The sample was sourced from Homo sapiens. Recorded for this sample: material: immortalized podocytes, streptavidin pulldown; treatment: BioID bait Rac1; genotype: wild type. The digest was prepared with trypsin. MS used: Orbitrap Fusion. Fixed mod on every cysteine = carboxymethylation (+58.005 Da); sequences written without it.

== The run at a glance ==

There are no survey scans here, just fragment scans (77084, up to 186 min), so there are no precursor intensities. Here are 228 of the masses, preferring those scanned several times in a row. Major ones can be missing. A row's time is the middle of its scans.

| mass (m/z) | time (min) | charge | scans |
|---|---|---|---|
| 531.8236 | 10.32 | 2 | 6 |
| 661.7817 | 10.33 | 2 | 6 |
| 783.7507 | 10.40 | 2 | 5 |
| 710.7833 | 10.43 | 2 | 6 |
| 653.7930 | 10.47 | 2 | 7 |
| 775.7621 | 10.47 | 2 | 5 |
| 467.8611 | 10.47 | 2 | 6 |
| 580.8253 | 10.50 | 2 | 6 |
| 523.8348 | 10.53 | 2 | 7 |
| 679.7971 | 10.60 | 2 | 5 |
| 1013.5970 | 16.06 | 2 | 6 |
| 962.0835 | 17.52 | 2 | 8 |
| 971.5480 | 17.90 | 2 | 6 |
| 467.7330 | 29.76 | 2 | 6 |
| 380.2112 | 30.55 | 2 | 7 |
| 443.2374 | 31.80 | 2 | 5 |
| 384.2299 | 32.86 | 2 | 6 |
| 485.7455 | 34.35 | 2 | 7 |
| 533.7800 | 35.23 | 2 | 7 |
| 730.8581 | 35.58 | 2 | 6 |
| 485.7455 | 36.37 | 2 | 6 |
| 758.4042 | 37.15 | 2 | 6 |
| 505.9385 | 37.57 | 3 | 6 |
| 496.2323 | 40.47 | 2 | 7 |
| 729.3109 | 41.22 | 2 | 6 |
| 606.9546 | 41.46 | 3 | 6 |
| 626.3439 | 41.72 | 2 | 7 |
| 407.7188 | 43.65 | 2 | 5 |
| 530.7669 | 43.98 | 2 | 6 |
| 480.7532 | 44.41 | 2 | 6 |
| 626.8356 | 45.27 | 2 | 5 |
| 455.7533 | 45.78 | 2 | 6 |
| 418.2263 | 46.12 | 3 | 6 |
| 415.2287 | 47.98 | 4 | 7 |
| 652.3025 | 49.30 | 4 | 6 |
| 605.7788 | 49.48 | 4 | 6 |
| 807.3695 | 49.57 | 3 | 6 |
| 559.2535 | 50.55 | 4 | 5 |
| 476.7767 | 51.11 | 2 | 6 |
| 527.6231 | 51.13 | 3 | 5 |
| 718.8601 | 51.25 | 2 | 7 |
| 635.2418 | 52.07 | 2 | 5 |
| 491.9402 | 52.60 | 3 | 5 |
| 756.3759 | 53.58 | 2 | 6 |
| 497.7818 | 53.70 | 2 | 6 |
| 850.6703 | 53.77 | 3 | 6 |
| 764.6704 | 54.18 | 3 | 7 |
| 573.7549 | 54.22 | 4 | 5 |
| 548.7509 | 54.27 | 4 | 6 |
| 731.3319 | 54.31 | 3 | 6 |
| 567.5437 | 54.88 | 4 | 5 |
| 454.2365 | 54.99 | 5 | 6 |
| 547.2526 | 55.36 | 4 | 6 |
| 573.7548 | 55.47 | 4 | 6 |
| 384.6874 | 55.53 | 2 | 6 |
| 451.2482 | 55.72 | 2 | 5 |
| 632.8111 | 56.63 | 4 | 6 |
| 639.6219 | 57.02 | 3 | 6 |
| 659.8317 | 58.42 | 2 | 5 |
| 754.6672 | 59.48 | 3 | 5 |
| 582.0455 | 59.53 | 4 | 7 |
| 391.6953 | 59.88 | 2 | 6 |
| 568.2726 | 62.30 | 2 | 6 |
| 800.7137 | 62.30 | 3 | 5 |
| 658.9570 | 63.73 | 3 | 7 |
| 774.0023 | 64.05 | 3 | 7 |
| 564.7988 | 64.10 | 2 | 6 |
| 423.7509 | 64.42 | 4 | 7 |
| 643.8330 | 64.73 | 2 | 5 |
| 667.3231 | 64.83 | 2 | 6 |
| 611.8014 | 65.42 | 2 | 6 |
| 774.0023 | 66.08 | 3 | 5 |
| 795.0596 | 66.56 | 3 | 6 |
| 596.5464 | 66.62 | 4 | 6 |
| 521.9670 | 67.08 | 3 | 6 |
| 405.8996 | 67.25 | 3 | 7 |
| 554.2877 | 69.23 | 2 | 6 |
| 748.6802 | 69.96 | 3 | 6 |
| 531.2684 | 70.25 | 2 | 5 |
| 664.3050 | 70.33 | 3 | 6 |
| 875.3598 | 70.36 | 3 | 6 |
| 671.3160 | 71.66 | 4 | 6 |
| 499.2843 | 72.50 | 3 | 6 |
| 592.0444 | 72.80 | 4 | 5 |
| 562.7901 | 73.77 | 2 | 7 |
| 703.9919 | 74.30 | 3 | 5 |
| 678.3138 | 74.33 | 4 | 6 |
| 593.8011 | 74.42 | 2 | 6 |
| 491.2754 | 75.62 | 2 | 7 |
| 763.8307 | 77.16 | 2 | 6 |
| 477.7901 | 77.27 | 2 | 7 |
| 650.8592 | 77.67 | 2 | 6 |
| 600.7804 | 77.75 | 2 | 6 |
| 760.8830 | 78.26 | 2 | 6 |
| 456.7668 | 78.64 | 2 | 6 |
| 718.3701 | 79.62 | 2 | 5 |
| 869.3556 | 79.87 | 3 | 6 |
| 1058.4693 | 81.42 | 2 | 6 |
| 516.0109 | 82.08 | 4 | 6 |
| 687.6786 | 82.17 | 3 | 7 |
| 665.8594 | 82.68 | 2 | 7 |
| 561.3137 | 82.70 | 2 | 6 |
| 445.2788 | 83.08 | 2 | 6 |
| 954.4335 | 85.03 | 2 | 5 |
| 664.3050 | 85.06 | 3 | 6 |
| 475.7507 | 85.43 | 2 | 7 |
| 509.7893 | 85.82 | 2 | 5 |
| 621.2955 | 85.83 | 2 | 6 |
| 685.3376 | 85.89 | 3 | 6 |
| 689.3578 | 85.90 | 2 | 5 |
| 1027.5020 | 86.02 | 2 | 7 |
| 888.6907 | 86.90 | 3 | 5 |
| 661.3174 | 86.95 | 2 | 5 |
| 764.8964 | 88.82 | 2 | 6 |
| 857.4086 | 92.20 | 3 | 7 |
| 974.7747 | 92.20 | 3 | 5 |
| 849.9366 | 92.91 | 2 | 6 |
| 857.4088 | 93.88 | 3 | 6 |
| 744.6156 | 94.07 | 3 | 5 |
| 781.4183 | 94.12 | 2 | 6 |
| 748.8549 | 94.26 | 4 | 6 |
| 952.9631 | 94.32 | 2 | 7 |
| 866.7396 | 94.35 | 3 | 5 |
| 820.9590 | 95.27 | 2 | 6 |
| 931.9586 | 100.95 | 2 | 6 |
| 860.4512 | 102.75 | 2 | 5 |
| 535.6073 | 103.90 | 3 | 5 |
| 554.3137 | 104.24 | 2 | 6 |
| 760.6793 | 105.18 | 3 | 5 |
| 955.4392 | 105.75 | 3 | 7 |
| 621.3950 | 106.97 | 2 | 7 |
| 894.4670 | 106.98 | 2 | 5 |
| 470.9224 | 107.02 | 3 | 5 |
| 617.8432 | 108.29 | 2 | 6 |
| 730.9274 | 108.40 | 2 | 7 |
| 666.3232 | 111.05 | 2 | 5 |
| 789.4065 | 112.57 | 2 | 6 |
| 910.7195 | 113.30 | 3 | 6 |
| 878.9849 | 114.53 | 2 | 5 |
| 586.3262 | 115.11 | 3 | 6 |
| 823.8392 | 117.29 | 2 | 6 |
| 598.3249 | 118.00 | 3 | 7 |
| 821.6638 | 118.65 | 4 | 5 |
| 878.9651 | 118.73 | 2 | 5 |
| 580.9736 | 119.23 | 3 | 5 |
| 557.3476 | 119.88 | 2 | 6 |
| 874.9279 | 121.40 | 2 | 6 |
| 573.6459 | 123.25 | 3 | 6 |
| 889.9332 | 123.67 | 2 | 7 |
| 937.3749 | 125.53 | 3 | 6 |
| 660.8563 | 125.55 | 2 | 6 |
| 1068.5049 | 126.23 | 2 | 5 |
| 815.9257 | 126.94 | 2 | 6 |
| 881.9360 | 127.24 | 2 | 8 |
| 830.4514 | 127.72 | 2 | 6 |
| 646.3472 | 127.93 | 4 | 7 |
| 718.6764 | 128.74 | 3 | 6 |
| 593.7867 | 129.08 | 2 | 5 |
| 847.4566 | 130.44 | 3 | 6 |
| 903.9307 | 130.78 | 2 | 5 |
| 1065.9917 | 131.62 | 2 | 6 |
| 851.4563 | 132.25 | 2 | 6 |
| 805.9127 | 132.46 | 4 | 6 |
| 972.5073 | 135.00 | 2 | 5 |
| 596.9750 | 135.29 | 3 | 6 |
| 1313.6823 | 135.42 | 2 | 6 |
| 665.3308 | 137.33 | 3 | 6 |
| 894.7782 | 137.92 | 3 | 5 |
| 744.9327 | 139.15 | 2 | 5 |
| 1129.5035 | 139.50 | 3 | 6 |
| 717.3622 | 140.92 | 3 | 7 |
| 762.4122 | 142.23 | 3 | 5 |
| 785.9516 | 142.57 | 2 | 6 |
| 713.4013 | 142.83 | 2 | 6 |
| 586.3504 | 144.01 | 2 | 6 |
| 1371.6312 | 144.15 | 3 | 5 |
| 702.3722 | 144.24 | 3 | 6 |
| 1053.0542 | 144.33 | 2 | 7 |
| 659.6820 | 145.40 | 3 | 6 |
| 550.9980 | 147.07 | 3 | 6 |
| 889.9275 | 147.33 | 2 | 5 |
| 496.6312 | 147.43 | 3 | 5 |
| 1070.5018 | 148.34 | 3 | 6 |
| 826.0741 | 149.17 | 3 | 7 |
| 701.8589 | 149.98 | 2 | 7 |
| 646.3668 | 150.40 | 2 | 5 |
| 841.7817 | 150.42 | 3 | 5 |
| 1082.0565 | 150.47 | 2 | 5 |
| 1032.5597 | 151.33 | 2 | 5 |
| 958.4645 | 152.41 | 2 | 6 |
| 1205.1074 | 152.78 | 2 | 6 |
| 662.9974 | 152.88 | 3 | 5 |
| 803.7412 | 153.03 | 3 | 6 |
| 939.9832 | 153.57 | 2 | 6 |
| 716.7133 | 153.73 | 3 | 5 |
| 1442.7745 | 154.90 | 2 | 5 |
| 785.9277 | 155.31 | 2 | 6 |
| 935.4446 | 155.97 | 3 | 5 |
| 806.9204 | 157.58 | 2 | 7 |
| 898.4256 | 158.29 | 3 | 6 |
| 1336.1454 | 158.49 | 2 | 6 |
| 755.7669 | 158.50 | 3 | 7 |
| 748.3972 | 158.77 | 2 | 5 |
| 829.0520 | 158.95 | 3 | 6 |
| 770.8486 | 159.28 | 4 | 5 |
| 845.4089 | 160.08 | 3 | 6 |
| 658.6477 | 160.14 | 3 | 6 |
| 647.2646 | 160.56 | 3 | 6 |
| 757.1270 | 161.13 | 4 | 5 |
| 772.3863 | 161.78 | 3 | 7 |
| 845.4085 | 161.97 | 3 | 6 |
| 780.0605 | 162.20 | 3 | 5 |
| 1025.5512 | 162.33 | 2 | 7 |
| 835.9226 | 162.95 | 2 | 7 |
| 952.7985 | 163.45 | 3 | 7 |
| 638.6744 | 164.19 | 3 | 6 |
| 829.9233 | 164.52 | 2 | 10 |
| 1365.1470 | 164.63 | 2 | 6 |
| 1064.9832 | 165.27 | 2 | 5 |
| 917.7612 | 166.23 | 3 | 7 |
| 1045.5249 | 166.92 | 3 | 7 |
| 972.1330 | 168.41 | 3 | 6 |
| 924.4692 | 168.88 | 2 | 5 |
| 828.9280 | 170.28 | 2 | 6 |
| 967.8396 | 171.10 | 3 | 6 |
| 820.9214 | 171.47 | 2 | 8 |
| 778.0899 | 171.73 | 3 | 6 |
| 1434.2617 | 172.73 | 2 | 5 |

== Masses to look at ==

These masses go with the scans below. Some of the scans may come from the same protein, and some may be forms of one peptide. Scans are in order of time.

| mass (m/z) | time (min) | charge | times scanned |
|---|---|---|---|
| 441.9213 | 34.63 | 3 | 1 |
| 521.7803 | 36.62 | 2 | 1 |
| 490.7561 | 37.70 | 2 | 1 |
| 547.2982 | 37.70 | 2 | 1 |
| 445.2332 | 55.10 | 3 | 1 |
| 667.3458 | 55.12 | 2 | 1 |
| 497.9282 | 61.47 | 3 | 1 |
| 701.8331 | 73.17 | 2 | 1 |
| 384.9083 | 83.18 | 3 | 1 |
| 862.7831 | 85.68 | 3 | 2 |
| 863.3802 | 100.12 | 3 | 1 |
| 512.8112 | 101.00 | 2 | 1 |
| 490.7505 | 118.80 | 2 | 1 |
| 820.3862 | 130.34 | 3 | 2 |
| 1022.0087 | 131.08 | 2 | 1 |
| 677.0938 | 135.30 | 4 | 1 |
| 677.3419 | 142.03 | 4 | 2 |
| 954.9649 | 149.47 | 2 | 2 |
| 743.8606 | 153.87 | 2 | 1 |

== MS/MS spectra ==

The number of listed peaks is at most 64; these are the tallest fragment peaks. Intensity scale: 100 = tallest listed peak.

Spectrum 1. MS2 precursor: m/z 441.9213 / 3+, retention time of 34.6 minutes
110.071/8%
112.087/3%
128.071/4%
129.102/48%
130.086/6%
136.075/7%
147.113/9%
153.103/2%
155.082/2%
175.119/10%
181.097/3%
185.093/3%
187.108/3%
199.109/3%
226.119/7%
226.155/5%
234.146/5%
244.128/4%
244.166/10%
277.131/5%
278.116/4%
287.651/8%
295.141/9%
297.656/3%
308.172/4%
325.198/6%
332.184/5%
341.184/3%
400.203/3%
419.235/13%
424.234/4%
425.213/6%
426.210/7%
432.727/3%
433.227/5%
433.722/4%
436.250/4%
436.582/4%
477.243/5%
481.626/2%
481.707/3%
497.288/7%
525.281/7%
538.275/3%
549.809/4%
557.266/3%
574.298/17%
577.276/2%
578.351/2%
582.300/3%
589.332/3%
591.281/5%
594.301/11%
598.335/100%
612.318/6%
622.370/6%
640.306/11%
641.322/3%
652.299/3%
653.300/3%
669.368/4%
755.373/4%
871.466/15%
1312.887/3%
Rank 1: KPARPTVPSSQR 0.99
Ions assigned: 112.09 (immonium R-NH3) | 175.12 (y1) | 226.16 (b2) | 287.65 (y5²⁺) | 325.20 (int PAR) | 436.25 (precursor-NH3³⁺) | 436.58 (precursor-NH3³⁺+i) | 477.24 (y4) | 549.81 (y10²⁺) | 557.27 (y5-NH3) | 574.30 (y5) | 589.33 (y11-H2O²⁺) | 598.34 (y11²⁺) | 622.37 (int PARPTV) | 871.47 (y8)

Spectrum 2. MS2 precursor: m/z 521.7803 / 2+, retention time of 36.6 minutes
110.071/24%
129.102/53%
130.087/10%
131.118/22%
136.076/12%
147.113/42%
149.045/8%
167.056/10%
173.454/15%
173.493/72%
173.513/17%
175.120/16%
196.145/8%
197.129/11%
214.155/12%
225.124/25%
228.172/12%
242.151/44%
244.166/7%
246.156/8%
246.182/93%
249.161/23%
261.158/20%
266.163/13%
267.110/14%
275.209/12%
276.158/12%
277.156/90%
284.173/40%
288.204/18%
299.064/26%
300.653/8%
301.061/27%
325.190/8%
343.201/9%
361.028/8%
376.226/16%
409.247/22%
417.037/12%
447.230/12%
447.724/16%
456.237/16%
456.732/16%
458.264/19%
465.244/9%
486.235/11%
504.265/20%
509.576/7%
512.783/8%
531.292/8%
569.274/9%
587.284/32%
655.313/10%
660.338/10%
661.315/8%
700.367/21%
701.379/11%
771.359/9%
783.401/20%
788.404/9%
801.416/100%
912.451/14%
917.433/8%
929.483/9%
Rank 1: IQTLTSDHK 0.99
Ions assigned: 110.07 (immonium H) | 129.10 (y1-H2O) | 130.09 (y1-NH3) | 147.11 (y1) | 214.16 (a2) | 225.12 (b2-NH3) | 242.15 (b2) | 266.16 (y2-H2O) | 284.17 (y2) | 325.19 (b3-H2O) | 343.20 (b3) | 456.24 (y8-H2O²⁺) | 456.73 (y8-NH3²⁺) | 465.24 (y8²⁺) | 486.24 (y4) | 512.78 (precursor-H2O²⁺) | 569.27 (y5-H2O) | 587.28 (y5) | 700.37 (y6) | 783.40 (y7-H2O) | 801.42 (y7) | 912.45 (y8-NH3) | 929.48 (y8)

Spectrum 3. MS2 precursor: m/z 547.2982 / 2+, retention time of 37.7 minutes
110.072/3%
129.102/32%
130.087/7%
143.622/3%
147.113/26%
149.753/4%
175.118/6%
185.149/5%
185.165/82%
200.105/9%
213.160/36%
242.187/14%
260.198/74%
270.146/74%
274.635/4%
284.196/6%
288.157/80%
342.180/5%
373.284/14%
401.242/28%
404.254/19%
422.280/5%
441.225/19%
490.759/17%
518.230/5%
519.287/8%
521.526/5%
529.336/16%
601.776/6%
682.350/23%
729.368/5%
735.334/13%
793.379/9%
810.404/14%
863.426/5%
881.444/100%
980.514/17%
Rank 1: IVAQYDKEK 0.99
Ions assigned: 129.10 (y1-H2O) | 130.09 (y1-NH3) | 147.11 (y1) | 185.17 (a2) | 200.11 (int AQ) | 213.16 (b2) | 284.20 (b3) | 404.25 (y3) | 441.23 (y7²⁺) | 490.76 (y8²⁺) | 519.29 (y4) | 682.35 (y5) | 793.38 (y6-NH3) | 810.40 (y6) | 863.43 (y7-H2O) | 881.44 (y7) | 980.51 (y8)

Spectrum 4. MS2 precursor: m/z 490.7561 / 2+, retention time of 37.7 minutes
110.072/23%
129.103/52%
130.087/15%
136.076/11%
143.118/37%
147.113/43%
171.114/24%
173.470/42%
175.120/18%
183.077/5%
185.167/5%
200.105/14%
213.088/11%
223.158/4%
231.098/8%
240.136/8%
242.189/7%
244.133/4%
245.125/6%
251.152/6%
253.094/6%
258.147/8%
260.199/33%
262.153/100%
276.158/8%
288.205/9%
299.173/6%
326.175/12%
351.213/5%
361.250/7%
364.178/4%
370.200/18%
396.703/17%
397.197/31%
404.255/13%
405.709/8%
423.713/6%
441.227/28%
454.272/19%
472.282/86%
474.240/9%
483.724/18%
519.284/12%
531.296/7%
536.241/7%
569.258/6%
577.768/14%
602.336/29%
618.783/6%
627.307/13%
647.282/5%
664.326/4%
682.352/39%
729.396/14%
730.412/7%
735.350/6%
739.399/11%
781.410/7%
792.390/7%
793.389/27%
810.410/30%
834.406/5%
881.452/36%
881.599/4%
Compared with scan 3, the neutral mass is about 113.08 Da lighter. Shared peaks include scan 3's y1, y3, y4, y5, y6, y7 and y7²⁺. Moved by the same mass: scan 3's b3 to 171.11 (b2 here).
Rank 1: VAQYDKEK 0.99
Ions assigned: 129.10 (y1-H2O) | 130.09 (y1-NH3) | 136.08 (immonium Y) | 143.12 (a2) | 147.11 (y1) | 171.11 (b2) | 258.15 (y2-H2O) | 276.16 (y2) | 299.17 (b3) | 396.70 (y6-H2O²⁺) | 397.20 (y6-NH3²⁺) | 404.26 (y3) | 405.71 (y6²⁺) | 441.23 (y7²⁺) | 519.28 (y4) | 536.24 (int YDKE) | 664.33 (y5-H2O) | 682.35 (y5) | 792.39 (y6-H2O) | 793.39 (y6-NH3) | 810.41 (y6) | 834.41 (b7) | 881.45 (y7)

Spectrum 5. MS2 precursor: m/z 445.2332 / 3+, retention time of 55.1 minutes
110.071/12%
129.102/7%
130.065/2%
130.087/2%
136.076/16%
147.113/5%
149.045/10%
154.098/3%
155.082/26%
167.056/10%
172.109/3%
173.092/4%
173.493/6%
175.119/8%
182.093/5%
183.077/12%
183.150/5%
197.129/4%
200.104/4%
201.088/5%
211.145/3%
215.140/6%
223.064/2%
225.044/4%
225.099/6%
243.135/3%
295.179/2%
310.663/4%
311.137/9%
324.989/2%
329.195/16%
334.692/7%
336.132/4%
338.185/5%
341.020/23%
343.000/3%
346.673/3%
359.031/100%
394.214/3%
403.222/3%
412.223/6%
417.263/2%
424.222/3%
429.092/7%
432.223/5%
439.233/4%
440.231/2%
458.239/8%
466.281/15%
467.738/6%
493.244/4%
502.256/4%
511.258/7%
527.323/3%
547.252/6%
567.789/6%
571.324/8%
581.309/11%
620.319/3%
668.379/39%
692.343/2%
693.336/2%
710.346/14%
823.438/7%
Rank 1: QALESHPLEPGR 0.99
Ions assigned: 110.07 (immonium H) | 172.11 (a2) | 175.12 (y1) | 182.09 (b2-H2O) | 183.08 (b2-NH3) | 200.10 (b2) | 295.18 (b3-H2O) | 329.20 (y3) | 334.69 (y6²⁺) | 394.21 (y7-H2O²⁺) | 403.22 (y7²⁺) | 424.22 (b4-H2O) | 439.23 (precursor-H2O³⁺) | 440.23 (y4-H2O) | 458.24 (y4) | 502.26 (y9-H2O²⁺) | 511.26 (y9²⁺) | 571.32 (y5) | 668.38 (y6)

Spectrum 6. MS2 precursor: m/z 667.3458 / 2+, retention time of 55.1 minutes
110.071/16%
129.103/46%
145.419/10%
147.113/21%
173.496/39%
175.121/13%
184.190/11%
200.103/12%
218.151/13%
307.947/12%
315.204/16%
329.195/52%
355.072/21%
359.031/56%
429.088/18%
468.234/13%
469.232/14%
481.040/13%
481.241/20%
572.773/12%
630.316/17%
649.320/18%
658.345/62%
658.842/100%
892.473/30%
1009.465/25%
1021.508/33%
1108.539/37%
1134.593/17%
Same neutral mass as scan 5, at another charge and at about the same time. The peaks in common include that scan's b2, y1 and y3.
Rank 1: QALESHPLEPGR 0.90
Ions assigned: 110.07 (immonium H) | 175.12 (y1) | 200.10 (b2) | 329.20 (y3) | 658.35 (precursor-H2O²⁺) | 658.84 (precursor-NH3²⁺) | 892.47 (y8) | 1021.51 (y9) | 1134.59 (y10)

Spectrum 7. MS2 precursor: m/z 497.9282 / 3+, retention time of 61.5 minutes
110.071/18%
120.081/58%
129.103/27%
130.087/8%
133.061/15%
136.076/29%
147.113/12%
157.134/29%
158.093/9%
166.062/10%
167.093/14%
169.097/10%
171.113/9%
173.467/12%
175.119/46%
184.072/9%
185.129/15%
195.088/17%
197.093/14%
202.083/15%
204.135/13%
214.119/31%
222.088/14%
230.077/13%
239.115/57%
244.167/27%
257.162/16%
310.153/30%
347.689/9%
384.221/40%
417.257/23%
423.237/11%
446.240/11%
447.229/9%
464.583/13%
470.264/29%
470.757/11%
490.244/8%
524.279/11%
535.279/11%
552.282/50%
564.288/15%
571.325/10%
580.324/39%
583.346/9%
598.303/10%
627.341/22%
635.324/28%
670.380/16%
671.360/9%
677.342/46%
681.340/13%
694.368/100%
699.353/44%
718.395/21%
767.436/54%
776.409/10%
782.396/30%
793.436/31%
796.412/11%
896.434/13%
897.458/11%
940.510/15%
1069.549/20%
Rank 1: THAIEFVNYNKR 0.99
Ions assigned: 110.07 (immonium H) | 120.08 (immonium F) | 136.08 (immonium Y) | 157.13 (int AI-CO) | 158.09 (y1-NH3) | 175.12 (y1) | 185.13 (int AI) | 239.12 (b2) | 310.15 (b3) | 347.69 (y5²⁺) | 417.26 (y3) | 423.24 (b4) | 470.76 (y7²⁺) | 535.28 (y8²⁺) | 552.28 (b5) | 580.32 (y4) | 627.34 (y10²⁺) | 677.34 (y5-NH3) | 681.34 (b6-H2O) | 694.37 (y5) | 699.35 (b6) | 776.41 (y6-NH3) | 793.44 (y6) | 940.51 (y7) | 1069.55 (y8)
Looks chimeric with: VNFAM[Oxidation]NVGK (2+), giving 147.11 (y1) | 204.14 (y2) | 214.12 (b2) | 564.29 (y5) | 635.32 (y6) | 782.40 (y7) | 896.43 (y8)

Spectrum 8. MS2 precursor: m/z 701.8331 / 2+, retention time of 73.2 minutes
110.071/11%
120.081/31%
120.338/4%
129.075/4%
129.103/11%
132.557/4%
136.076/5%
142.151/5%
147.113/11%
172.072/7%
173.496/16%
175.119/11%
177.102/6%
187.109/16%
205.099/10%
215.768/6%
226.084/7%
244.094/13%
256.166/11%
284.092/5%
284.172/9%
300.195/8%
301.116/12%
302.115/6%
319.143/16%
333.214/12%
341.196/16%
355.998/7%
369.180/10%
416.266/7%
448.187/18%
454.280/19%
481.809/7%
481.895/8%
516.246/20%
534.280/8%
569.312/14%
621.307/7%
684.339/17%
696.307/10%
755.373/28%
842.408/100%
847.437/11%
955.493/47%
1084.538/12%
Rank 1: FGNELSADDLGHK 0.99
Ions assigned: 110.07 (immonium H) | 120.08 (immonium F) | 129.10 (y1-H2O) | 147.11 (y1) | 172.07 (int GN) | 177.10 (a2) | 205.10 (b2) | 226.08 (int NE-H2O) | 244.09 (int NE) | 284.17 (y2) | 301.12 (int GNE) | 302.12 (b3-NH3) | 319.14 (b3) | 341.20 (y3) | 369.18 (y7-H2O²⁺) | 448.19 (b4) | 454.28 (y4) | 569.31 (y5) | 684.34 (y6) | 755.37 (y7) | 842.41 (y8) | 955.49 (y9) | 1084.54 (y10)

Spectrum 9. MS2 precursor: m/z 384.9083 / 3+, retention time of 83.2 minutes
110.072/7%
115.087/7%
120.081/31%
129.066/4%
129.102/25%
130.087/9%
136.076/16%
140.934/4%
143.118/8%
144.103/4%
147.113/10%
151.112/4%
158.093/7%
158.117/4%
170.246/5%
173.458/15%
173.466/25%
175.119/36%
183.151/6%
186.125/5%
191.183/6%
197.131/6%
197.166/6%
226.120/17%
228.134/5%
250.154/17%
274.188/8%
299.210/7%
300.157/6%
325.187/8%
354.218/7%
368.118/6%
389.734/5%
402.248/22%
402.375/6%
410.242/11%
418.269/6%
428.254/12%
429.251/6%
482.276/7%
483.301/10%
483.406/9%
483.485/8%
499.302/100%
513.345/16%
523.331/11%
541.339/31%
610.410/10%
Rank 1: KGIELIPQVR 0.99
Ions assigned: 158.09 (y1-NH3) | 175.12 (y1) | 186.13 (b2) | 226.12 (int PQ) | 228.13 (int QV) | 250.15 (y4²⁺) | 274.19 (y2) | 299.21 (b3) | 300.16 (int GIE) | 325.19 (int PQV) | 402.25 (y3) | 410.24 (b4-H2O) | 428.25 (b4) | 482.28 (y4-NH3) | 499.30 (y4) | 513.35 (a5) | 523.33 (b5-H2O) | 541.34 (b5)

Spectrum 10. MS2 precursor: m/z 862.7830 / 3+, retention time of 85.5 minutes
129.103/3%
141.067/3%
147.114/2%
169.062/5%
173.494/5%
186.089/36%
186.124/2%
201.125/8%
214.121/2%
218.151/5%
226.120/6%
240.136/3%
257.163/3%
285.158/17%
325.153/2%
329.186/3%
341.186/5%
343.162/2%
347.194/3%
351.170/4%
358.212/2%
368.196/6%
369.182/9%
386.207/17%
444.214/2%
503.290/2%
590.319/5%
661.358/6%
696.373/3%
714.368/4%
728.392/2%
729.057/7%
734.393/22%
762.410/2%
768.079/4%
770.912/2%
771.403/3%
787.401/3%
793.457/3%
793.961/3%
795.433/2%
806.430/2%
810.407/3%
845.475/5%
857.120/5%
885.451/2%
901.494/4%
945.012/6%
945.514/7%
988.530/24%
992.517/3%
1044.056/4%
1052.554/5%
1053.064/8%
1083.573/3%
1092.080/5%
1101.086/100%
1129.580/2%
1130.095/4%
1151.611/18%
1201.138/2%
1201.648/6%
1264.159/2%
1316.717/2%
Rank 1: ANVTPQSSSELRPTTTAALASGVEAK 0.99
Ions assigned: 129.10 (y1-H2O) | 147.11 (y1) | 169.06 (b2-NH3) | 186.09 (b2) | 186.12 (int NV-CO) | 201.13 (y2-NH3) | 214.12 (int NV) | 218.15 (y2) | 226.12 (int PQ) | 257.16 (a3) | 285.16 (b3) | 329.19 (y3-H2O) | 347.19 (y3) | 358.21 (a4) | 368.20 (b4-H2O) | 369.18 (b4-NH3) | 386.21 (b4) | 503.29 (y5) | 590.32 (y6) | 661.36 (y7) | 728.39 (y15-NH3²⁺) | 768.08 (y23³⁺) | 793.46 (y16²⁺) | 793.96 (y16²⁺+i) | 845.48 (y9) | 857.12 (precursor-NH3³⁺) | 901.49 (y18²⁺) | 945.01 (y19²⁺) | 945.51 (y19²⁺+i) | 988.53 (y20²⁺) | 1044.06 (y21-NH3²⁺) | 1052.55 (y21²⁺) | 1053.06 (y21²⁺+i) | 1092.08 (y22-H2O²⁺) | 1101.09 (y22²⁺) | 1151.61 (y23²⁺) | 1201.14 (y24²⁺) | 1201.65 (y13-H2O) | 1316.72 (y14)

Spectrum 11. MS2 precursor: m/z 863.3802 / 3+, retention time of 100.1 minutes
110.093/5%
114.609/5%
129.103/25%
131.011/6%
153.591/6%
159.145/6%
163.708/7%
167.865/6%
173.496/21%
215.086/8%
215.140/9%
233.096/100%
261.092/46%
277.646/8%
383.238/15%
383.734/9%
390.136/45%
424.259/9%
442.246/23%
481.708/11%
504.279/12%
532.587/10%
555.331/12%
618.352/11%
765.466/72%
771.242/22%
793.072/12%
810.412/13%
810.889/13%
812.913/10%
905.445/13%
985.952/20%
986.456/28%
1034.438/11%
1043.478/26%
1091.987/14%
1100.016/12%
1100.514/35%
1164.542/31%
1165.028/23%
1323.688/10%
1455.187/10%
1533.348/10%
Rank 1: CVELDCWDGKGEDQEPIITHGK 0.90
Ions assigned: 129.10 (y1-H2O) | 215.14 (int IT) | 233.10 (a2) | 261.09 (b2) | 383.24 (y7²⁺) | 390.14 (b3) | 442.25 (y4) | 555.33 (y5) | 765.47 (y7) | 905.45 (y16²⁺) | 985.95 (y17²⁺) | 986.46 (y17²⁺+i) | 1043.48 (y18²⁺) | 1100.02 (y19²⁺) | 1164.54 (y20²⁺) | 1323.69 (y12)

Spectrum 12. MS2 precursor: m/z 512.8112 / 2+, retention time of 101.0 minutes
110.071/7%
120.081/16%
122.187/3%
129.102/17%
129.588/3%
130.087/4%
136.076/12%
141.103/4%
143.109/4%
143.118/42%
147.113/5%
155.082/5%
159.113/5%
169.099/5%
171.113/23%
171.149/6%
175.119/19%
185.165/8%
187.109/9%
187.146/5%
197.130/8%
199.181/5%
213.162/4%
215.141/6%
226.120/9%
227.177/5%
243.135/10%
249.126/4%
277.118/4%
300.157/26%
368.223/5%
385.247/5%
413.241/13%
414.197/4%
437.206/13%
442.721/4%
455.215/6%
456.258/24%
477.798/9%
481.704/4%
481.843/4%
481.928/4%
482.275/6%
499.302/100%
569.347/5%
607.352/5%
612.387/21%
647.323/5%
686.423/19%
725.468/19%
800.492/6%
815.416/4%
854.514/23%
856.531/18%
Compared with scan 9, the neutral mass is about 128.10 Da lighter. Shared peaks include that scan's y1 and y4. Moved by the same mass: that scan's b3 to 171.11 (b2 here), b4 to 300.16 (b3 here), b5 to 413.24 (b4 here).
Rank 1: GIELIPQVR 0.99
Ions assigned: 143.12 (a2) | 171.11 (b2) | 175.12 (y1) | 199.18 (int LI-CO) | 215.14 (int IE-CO) | 226.12 (int PQ) | 227.18 (int LI) | 243.14 (int IE) | 300.16 (b3) | 385.25 (a4) | 413.24 (b4) | 482.28 (y4-NH3) | 499.30 (y4) | 612.39 (y5) | 725.47 (y6) | 854.51 (y7)

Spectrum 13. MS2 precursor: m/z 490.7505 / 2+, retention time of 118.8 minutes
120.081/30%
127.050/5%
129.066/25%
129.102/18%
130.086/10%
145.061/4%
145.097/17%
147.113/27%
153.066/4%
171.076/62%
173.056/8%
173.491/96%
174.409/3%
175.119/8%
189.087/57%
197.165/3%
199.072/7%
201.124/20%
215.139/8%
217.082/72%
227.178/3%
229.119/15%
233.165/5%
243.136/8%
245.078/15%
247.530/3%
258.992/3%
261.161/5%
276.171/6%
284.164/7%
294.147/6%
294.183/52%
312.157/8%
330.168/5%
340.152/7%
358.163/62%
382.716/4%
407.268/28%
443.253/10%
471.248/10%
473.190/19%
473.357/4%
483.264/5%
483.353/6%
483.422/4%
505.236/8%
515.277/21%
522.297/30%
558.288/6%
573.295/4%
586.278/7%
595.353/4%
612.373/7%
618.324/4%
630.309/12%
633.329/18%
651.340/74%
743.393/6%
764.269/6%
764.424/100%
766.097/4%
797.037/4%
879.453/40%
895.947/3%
Rank 1: TDIEDLFK 0.99
Ions assigned: 120.08 (immonium F) | 129.10 (y1-H2O) | 130.09 (y1-NH3) | 147.11 (y1) | 189.09 (a2) | 199.07 (b2-H2O) | 201.12 (int DI-CO) | 215.14 (int IE-CO) | 217.08 (b2) | 229.12 (int DI) | 233.17 (int LF-CO) | 243.14 (int IE) | 245.08 (int ED) | 261.16 (int LF) | 276.17 (y2-H2O) | 294.18 (y2) | 312.16 (b3-H2O) | 330.17 (b3) | 340.15 (int DIE-H2O) | 358.16 (int DIE) | 382.72 (y6²⁺) | 407.27 (y3) | 471.25 (int IEDL) | 473.19 (int DIED) | 505.24 (int EDLF) | 522.30 (y4) | 633.33 (y5-H2O) | 651.34 (y5) | 764.42 (y6) | 879.45 (y7)

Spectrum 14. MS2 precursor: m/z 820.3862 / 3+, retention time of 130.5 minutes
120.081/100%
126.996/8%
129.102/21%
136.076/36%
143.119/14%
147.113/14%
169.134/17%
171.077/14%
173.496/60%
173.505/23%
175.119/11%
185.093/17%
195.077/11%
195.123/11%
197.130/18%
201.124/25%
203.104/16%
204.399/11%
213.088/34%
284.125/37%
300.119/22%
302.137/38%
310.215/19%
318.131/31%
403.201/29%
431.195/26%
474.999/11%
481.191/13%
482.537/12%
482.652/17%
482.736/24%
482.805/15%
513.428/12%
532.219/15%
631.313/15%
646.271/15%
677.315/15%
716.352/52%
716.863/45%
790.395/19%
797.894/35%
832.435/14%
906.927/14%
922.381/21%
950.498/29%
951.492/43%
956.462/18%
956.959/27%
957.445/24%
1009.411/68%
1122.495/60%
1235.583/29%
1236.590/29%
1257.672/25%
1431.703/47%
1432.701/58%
Rank 1: ETAFVTSEYPVILSFENHCSK 0.99
Ions assigned: 120.08 (immonium F) | 129.10 (y1-H2O) | 136.08 (immonium Y) | 147.11 (y1) | 169.13 (int PV-CO) | 197.13 (int PV) | 201.12 (int VT) | 203.10 (a2) | 213.09 (b2-H2O) | 284.13 (b3-H2O) | 300.12 (int TSE-H2O) | 302.14 (b3) | 310.22 (int PVI) | 318.13 (int TSE) | 431.20 (b4-H2O) | 532.22 (y4) | 631.31 (b6-H2O) | 646.27 (y5) | 716.35 (y12²⁺) | 797.89 (y13²⁺) | 922.38 (y7) | 956.46 (y16²⁺) | 956.96 (y16²⁺+i) | 1009.41 (y8) | 1122.50 (y9) | 1235.58 (y10) | 1236.59 (y10+i) | 1431.70 (y12) | 1432.70 (y12+i)

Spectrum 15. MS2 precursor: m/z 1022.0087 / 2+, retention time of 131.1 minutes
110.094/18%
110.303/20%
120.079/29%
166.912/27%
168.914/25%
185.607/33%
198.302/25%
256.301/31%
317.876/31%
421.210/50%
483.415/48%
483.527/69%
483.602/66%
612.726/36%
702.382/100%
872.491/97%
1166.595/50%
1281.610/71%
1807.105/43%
Rank 1: IGTYVEVDMYGLPTDTIR 0.60
Ions assigned: 421.21 (int GTYV) | 702.38 (y6) | 872.49 (y8) | 1166.60 (y10) | 1281.61 (y11)

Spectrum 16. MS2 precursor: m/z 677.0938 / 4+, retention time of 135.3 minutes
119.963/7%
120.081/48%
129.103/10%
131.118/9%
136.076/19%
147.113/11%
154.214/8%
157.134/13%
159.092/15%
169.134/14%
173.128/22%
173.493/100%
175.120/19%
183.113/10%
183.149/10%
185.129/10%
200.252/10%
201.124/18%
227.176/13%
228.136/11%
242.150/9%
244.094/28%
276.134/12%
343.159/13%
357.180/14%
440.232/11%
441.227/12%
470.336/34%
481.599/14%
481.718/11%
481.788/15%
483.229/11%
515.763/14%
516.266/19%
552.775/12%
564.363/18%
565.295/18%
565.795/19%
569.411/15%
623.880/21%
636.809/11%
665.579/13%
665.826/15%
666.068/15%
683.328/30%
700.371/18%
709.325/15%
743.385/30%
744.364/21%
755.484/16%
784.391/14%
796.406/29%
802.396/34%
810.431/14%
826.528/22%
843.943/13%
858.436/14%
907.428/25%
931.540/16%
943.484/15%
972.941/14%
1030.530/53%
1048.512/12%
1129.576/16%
Rank 1: INGDKTDYLTVDQLVSFLNEHQR 0.99
Ions assigned: 120.08 (immonium F) | 136.08 (immonium Y) | 175.12 (y1) | 228.14 (b2) | 276.13 (y4-H2O²⁺) | 357.18 (int DQL) | 440.23 (y3) | 515.76 (y8²⁺) | 552.78 (b10-NH3²⁺) | 565.30 (y9²⁺) | 565.80 (y9²⁺+i) | 683.33 (y5) | 743.39 (y12²⁺) | 744.36 (b7) | 784.39 (y13-NH3²⁺) | 796.41 (y6) | 907.43 (b8) | 943.48 (y7) | 1030.53 (y8) | 1129.58 (y9)

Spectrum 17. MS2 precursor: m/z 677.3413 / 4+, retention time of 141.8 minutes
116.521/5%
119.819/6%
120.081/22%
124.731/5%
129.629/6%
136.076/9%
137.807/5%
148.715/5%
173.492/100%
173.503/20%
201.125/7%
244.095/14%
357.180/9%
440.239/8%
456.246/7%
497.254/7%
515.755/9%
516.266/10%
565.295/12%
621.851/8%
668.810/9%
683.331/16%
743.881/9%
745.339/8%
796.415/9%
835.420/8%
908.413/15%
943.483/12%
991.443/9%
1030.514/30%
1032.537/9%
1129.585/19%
Against scan 16, this peptide measures about 0.99 Da heavier. The peaks in common include that scan's y3, y5, y6, y7, y8, y8²⁺, y9 and y9²⁺. Shifted by that mass: scan 16's b7 to 745.34, b8 to 908.41.
Rank 1: IN[Deamidated]GDKTDYLTVDQLVSFLNEHQR 0.85
Ions assigned: 120.08 (immonium F) | 136.08 (immonium Y) | 201.13 (a2) | 244.10 (int DQ) | 357.18 (int DQL) | 440.24 (y3) | 456.25 (int VDQL) | 515.76 (y8²⁺) | 565.30 (y9²⁺) | 668.81 (b12²⁺) | 683.33 (y5) | 745.34 (b7) | 796.42 (y6) | 908.41 (b8) | 943.48 (y7) | 1030.51 (y8) | 1129.59 (y9)

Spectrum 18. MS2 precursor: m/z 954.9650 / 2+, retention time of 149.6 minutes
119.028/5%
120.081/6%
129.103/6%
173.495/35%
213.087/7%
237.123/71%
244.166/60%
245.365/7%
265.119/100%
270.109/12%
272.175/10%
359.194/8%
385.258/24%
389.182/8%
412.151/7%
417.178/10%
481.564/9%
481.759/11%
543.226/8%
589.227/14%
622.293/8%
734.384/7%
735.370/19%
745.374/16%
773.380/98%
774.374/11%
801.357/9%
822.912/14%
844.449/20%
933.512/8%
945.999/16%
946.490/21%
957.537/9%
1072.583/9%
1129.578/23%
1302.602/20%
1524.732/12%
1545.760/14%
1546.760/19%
Rank 1: TYVPDGFGDIVDALSDPK 0.90
Ions assigned: 120.08 (immonium F) | 129.10 (y1-H2O) | 213.09 (int PD) | 237.12 (a2) | 244.17 (y2) | 265.12 (b2) | 270.11 (int PDG) | 359.19 (y3) | 417.18 (int PDGF) | 589.23 (int PDGFGD) | 745.37 (y7) | 773.38 (y15²⁺) | 822.91 (y16²⁺) | 844.45 (y8) | 957.54 (y9) | 1129.58 (y11) | 1545.76 (y15) | 1546.76 (y15+i)

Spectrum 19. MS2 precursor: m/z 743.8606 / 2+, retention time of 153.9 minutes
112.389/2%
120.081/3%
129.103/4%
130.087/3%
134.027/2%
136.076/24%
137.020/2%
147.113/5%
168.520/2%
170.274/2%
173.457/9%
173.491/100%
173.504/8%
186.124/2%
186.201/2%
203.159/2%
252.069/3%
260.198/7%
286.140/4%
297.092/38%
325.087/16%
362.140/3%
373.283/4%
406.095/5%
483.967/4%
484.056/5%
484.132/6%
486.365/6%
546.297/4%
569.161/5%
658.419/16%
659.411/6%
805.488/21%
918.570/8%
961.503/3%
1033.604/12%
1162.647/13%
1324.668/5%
Rank 1: YCEDLFGDLLLK 0.99
Ions assigned: 120.08 (immonium F) | 129.10 (y1-H2O) | 130.09 (y1-NH3) | 136.08 (immonium Y) | 147.11 (y1) | 260.20 (y2) | 286.14 (int GDL) | 297.09 (a2) | 325.09 (b2) | 373.28 (y3) | 406.10 (int CED) | 486.37 (y4) | 569.16 (b4) | 658.42 (y6) | 805.49 (y7) | 918.57 (y8) | 1033.60 (y9) | 1162.65 (y10)

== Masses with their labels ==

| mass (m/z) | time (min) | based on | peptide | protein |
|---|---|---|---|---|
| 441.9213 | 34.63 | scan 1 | KPARPTVPSSQR | CC2D1B |
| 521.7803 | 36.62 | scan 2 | IQTLTSDHK | PLCB4 |
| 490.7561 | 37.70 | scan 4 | VAQYDKEK | PLCB4 |
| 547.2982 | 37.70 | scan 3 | IVAQYDKEK | PLCB4 |
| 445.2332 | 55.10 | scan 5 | QALESHPLEPGR | PLCB4 |
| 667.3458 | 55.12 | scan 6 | QALESHPLEPGR | PLCB4 |
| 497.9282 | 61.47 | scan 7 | THAIEFVNYNKR | PLCB4 |
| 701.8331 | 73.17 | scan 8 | FGNELSADDLGHK | PLCB4 |
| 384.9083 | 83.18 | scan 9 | KGIELIPQVR | PLCB4 |
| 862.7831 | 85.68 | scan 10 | ANVTPQSSSELRPTTTAALASGVEAK | PLCB4 |
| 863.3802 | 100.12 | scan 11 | CVELDCWDGKGEDQEPIITHGK | PLCB4 |
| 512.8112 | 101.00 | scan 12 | GIELIPQVR | PLCB4 |
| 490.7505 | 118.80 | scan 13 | TDIEDLFK | PLCB4 |
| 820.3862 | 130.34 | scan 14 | ETAFVTSEYPVILSFENHCSK | PLCB4 |
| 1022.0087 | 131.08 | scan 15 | IGTYVEVDMYGLPTDTIR (uncertain) | PLCB4, if the peptide is right |
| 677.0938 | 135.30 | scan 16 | INGDKTDYLTVDQLVSFLNEHQR | PLCB4 |
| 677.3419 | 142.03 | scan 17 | IN[Deamidated]GDKTDYLTVDQLVSFLNEHQR | PLCB4 |
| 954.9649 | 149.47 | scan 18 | TYVPDGFGDIVDALSDPK | PLCB4 |
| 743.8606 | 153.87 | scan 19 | YCEDLFGDLLLK | PLCB4 |

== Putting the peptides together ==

- Scans 2, 3, 4, 5, 6, 7, 8, 9, 10, 11, 12, 13, 14, 16, 17, 18 and 19: 15 peptides of 1-phosphatidylinositol 4,5-bisphosphate phosphodiesterase beta-4 (PLCB4, Q15147). These scans cover residues 220-227, 229-251, 356-377, 394-414, 423-446, 516-528, 606-617, 822-839, 883-918, 964-972 and 1002-1010 of its 1175 residues. Scan 15 may belong here too.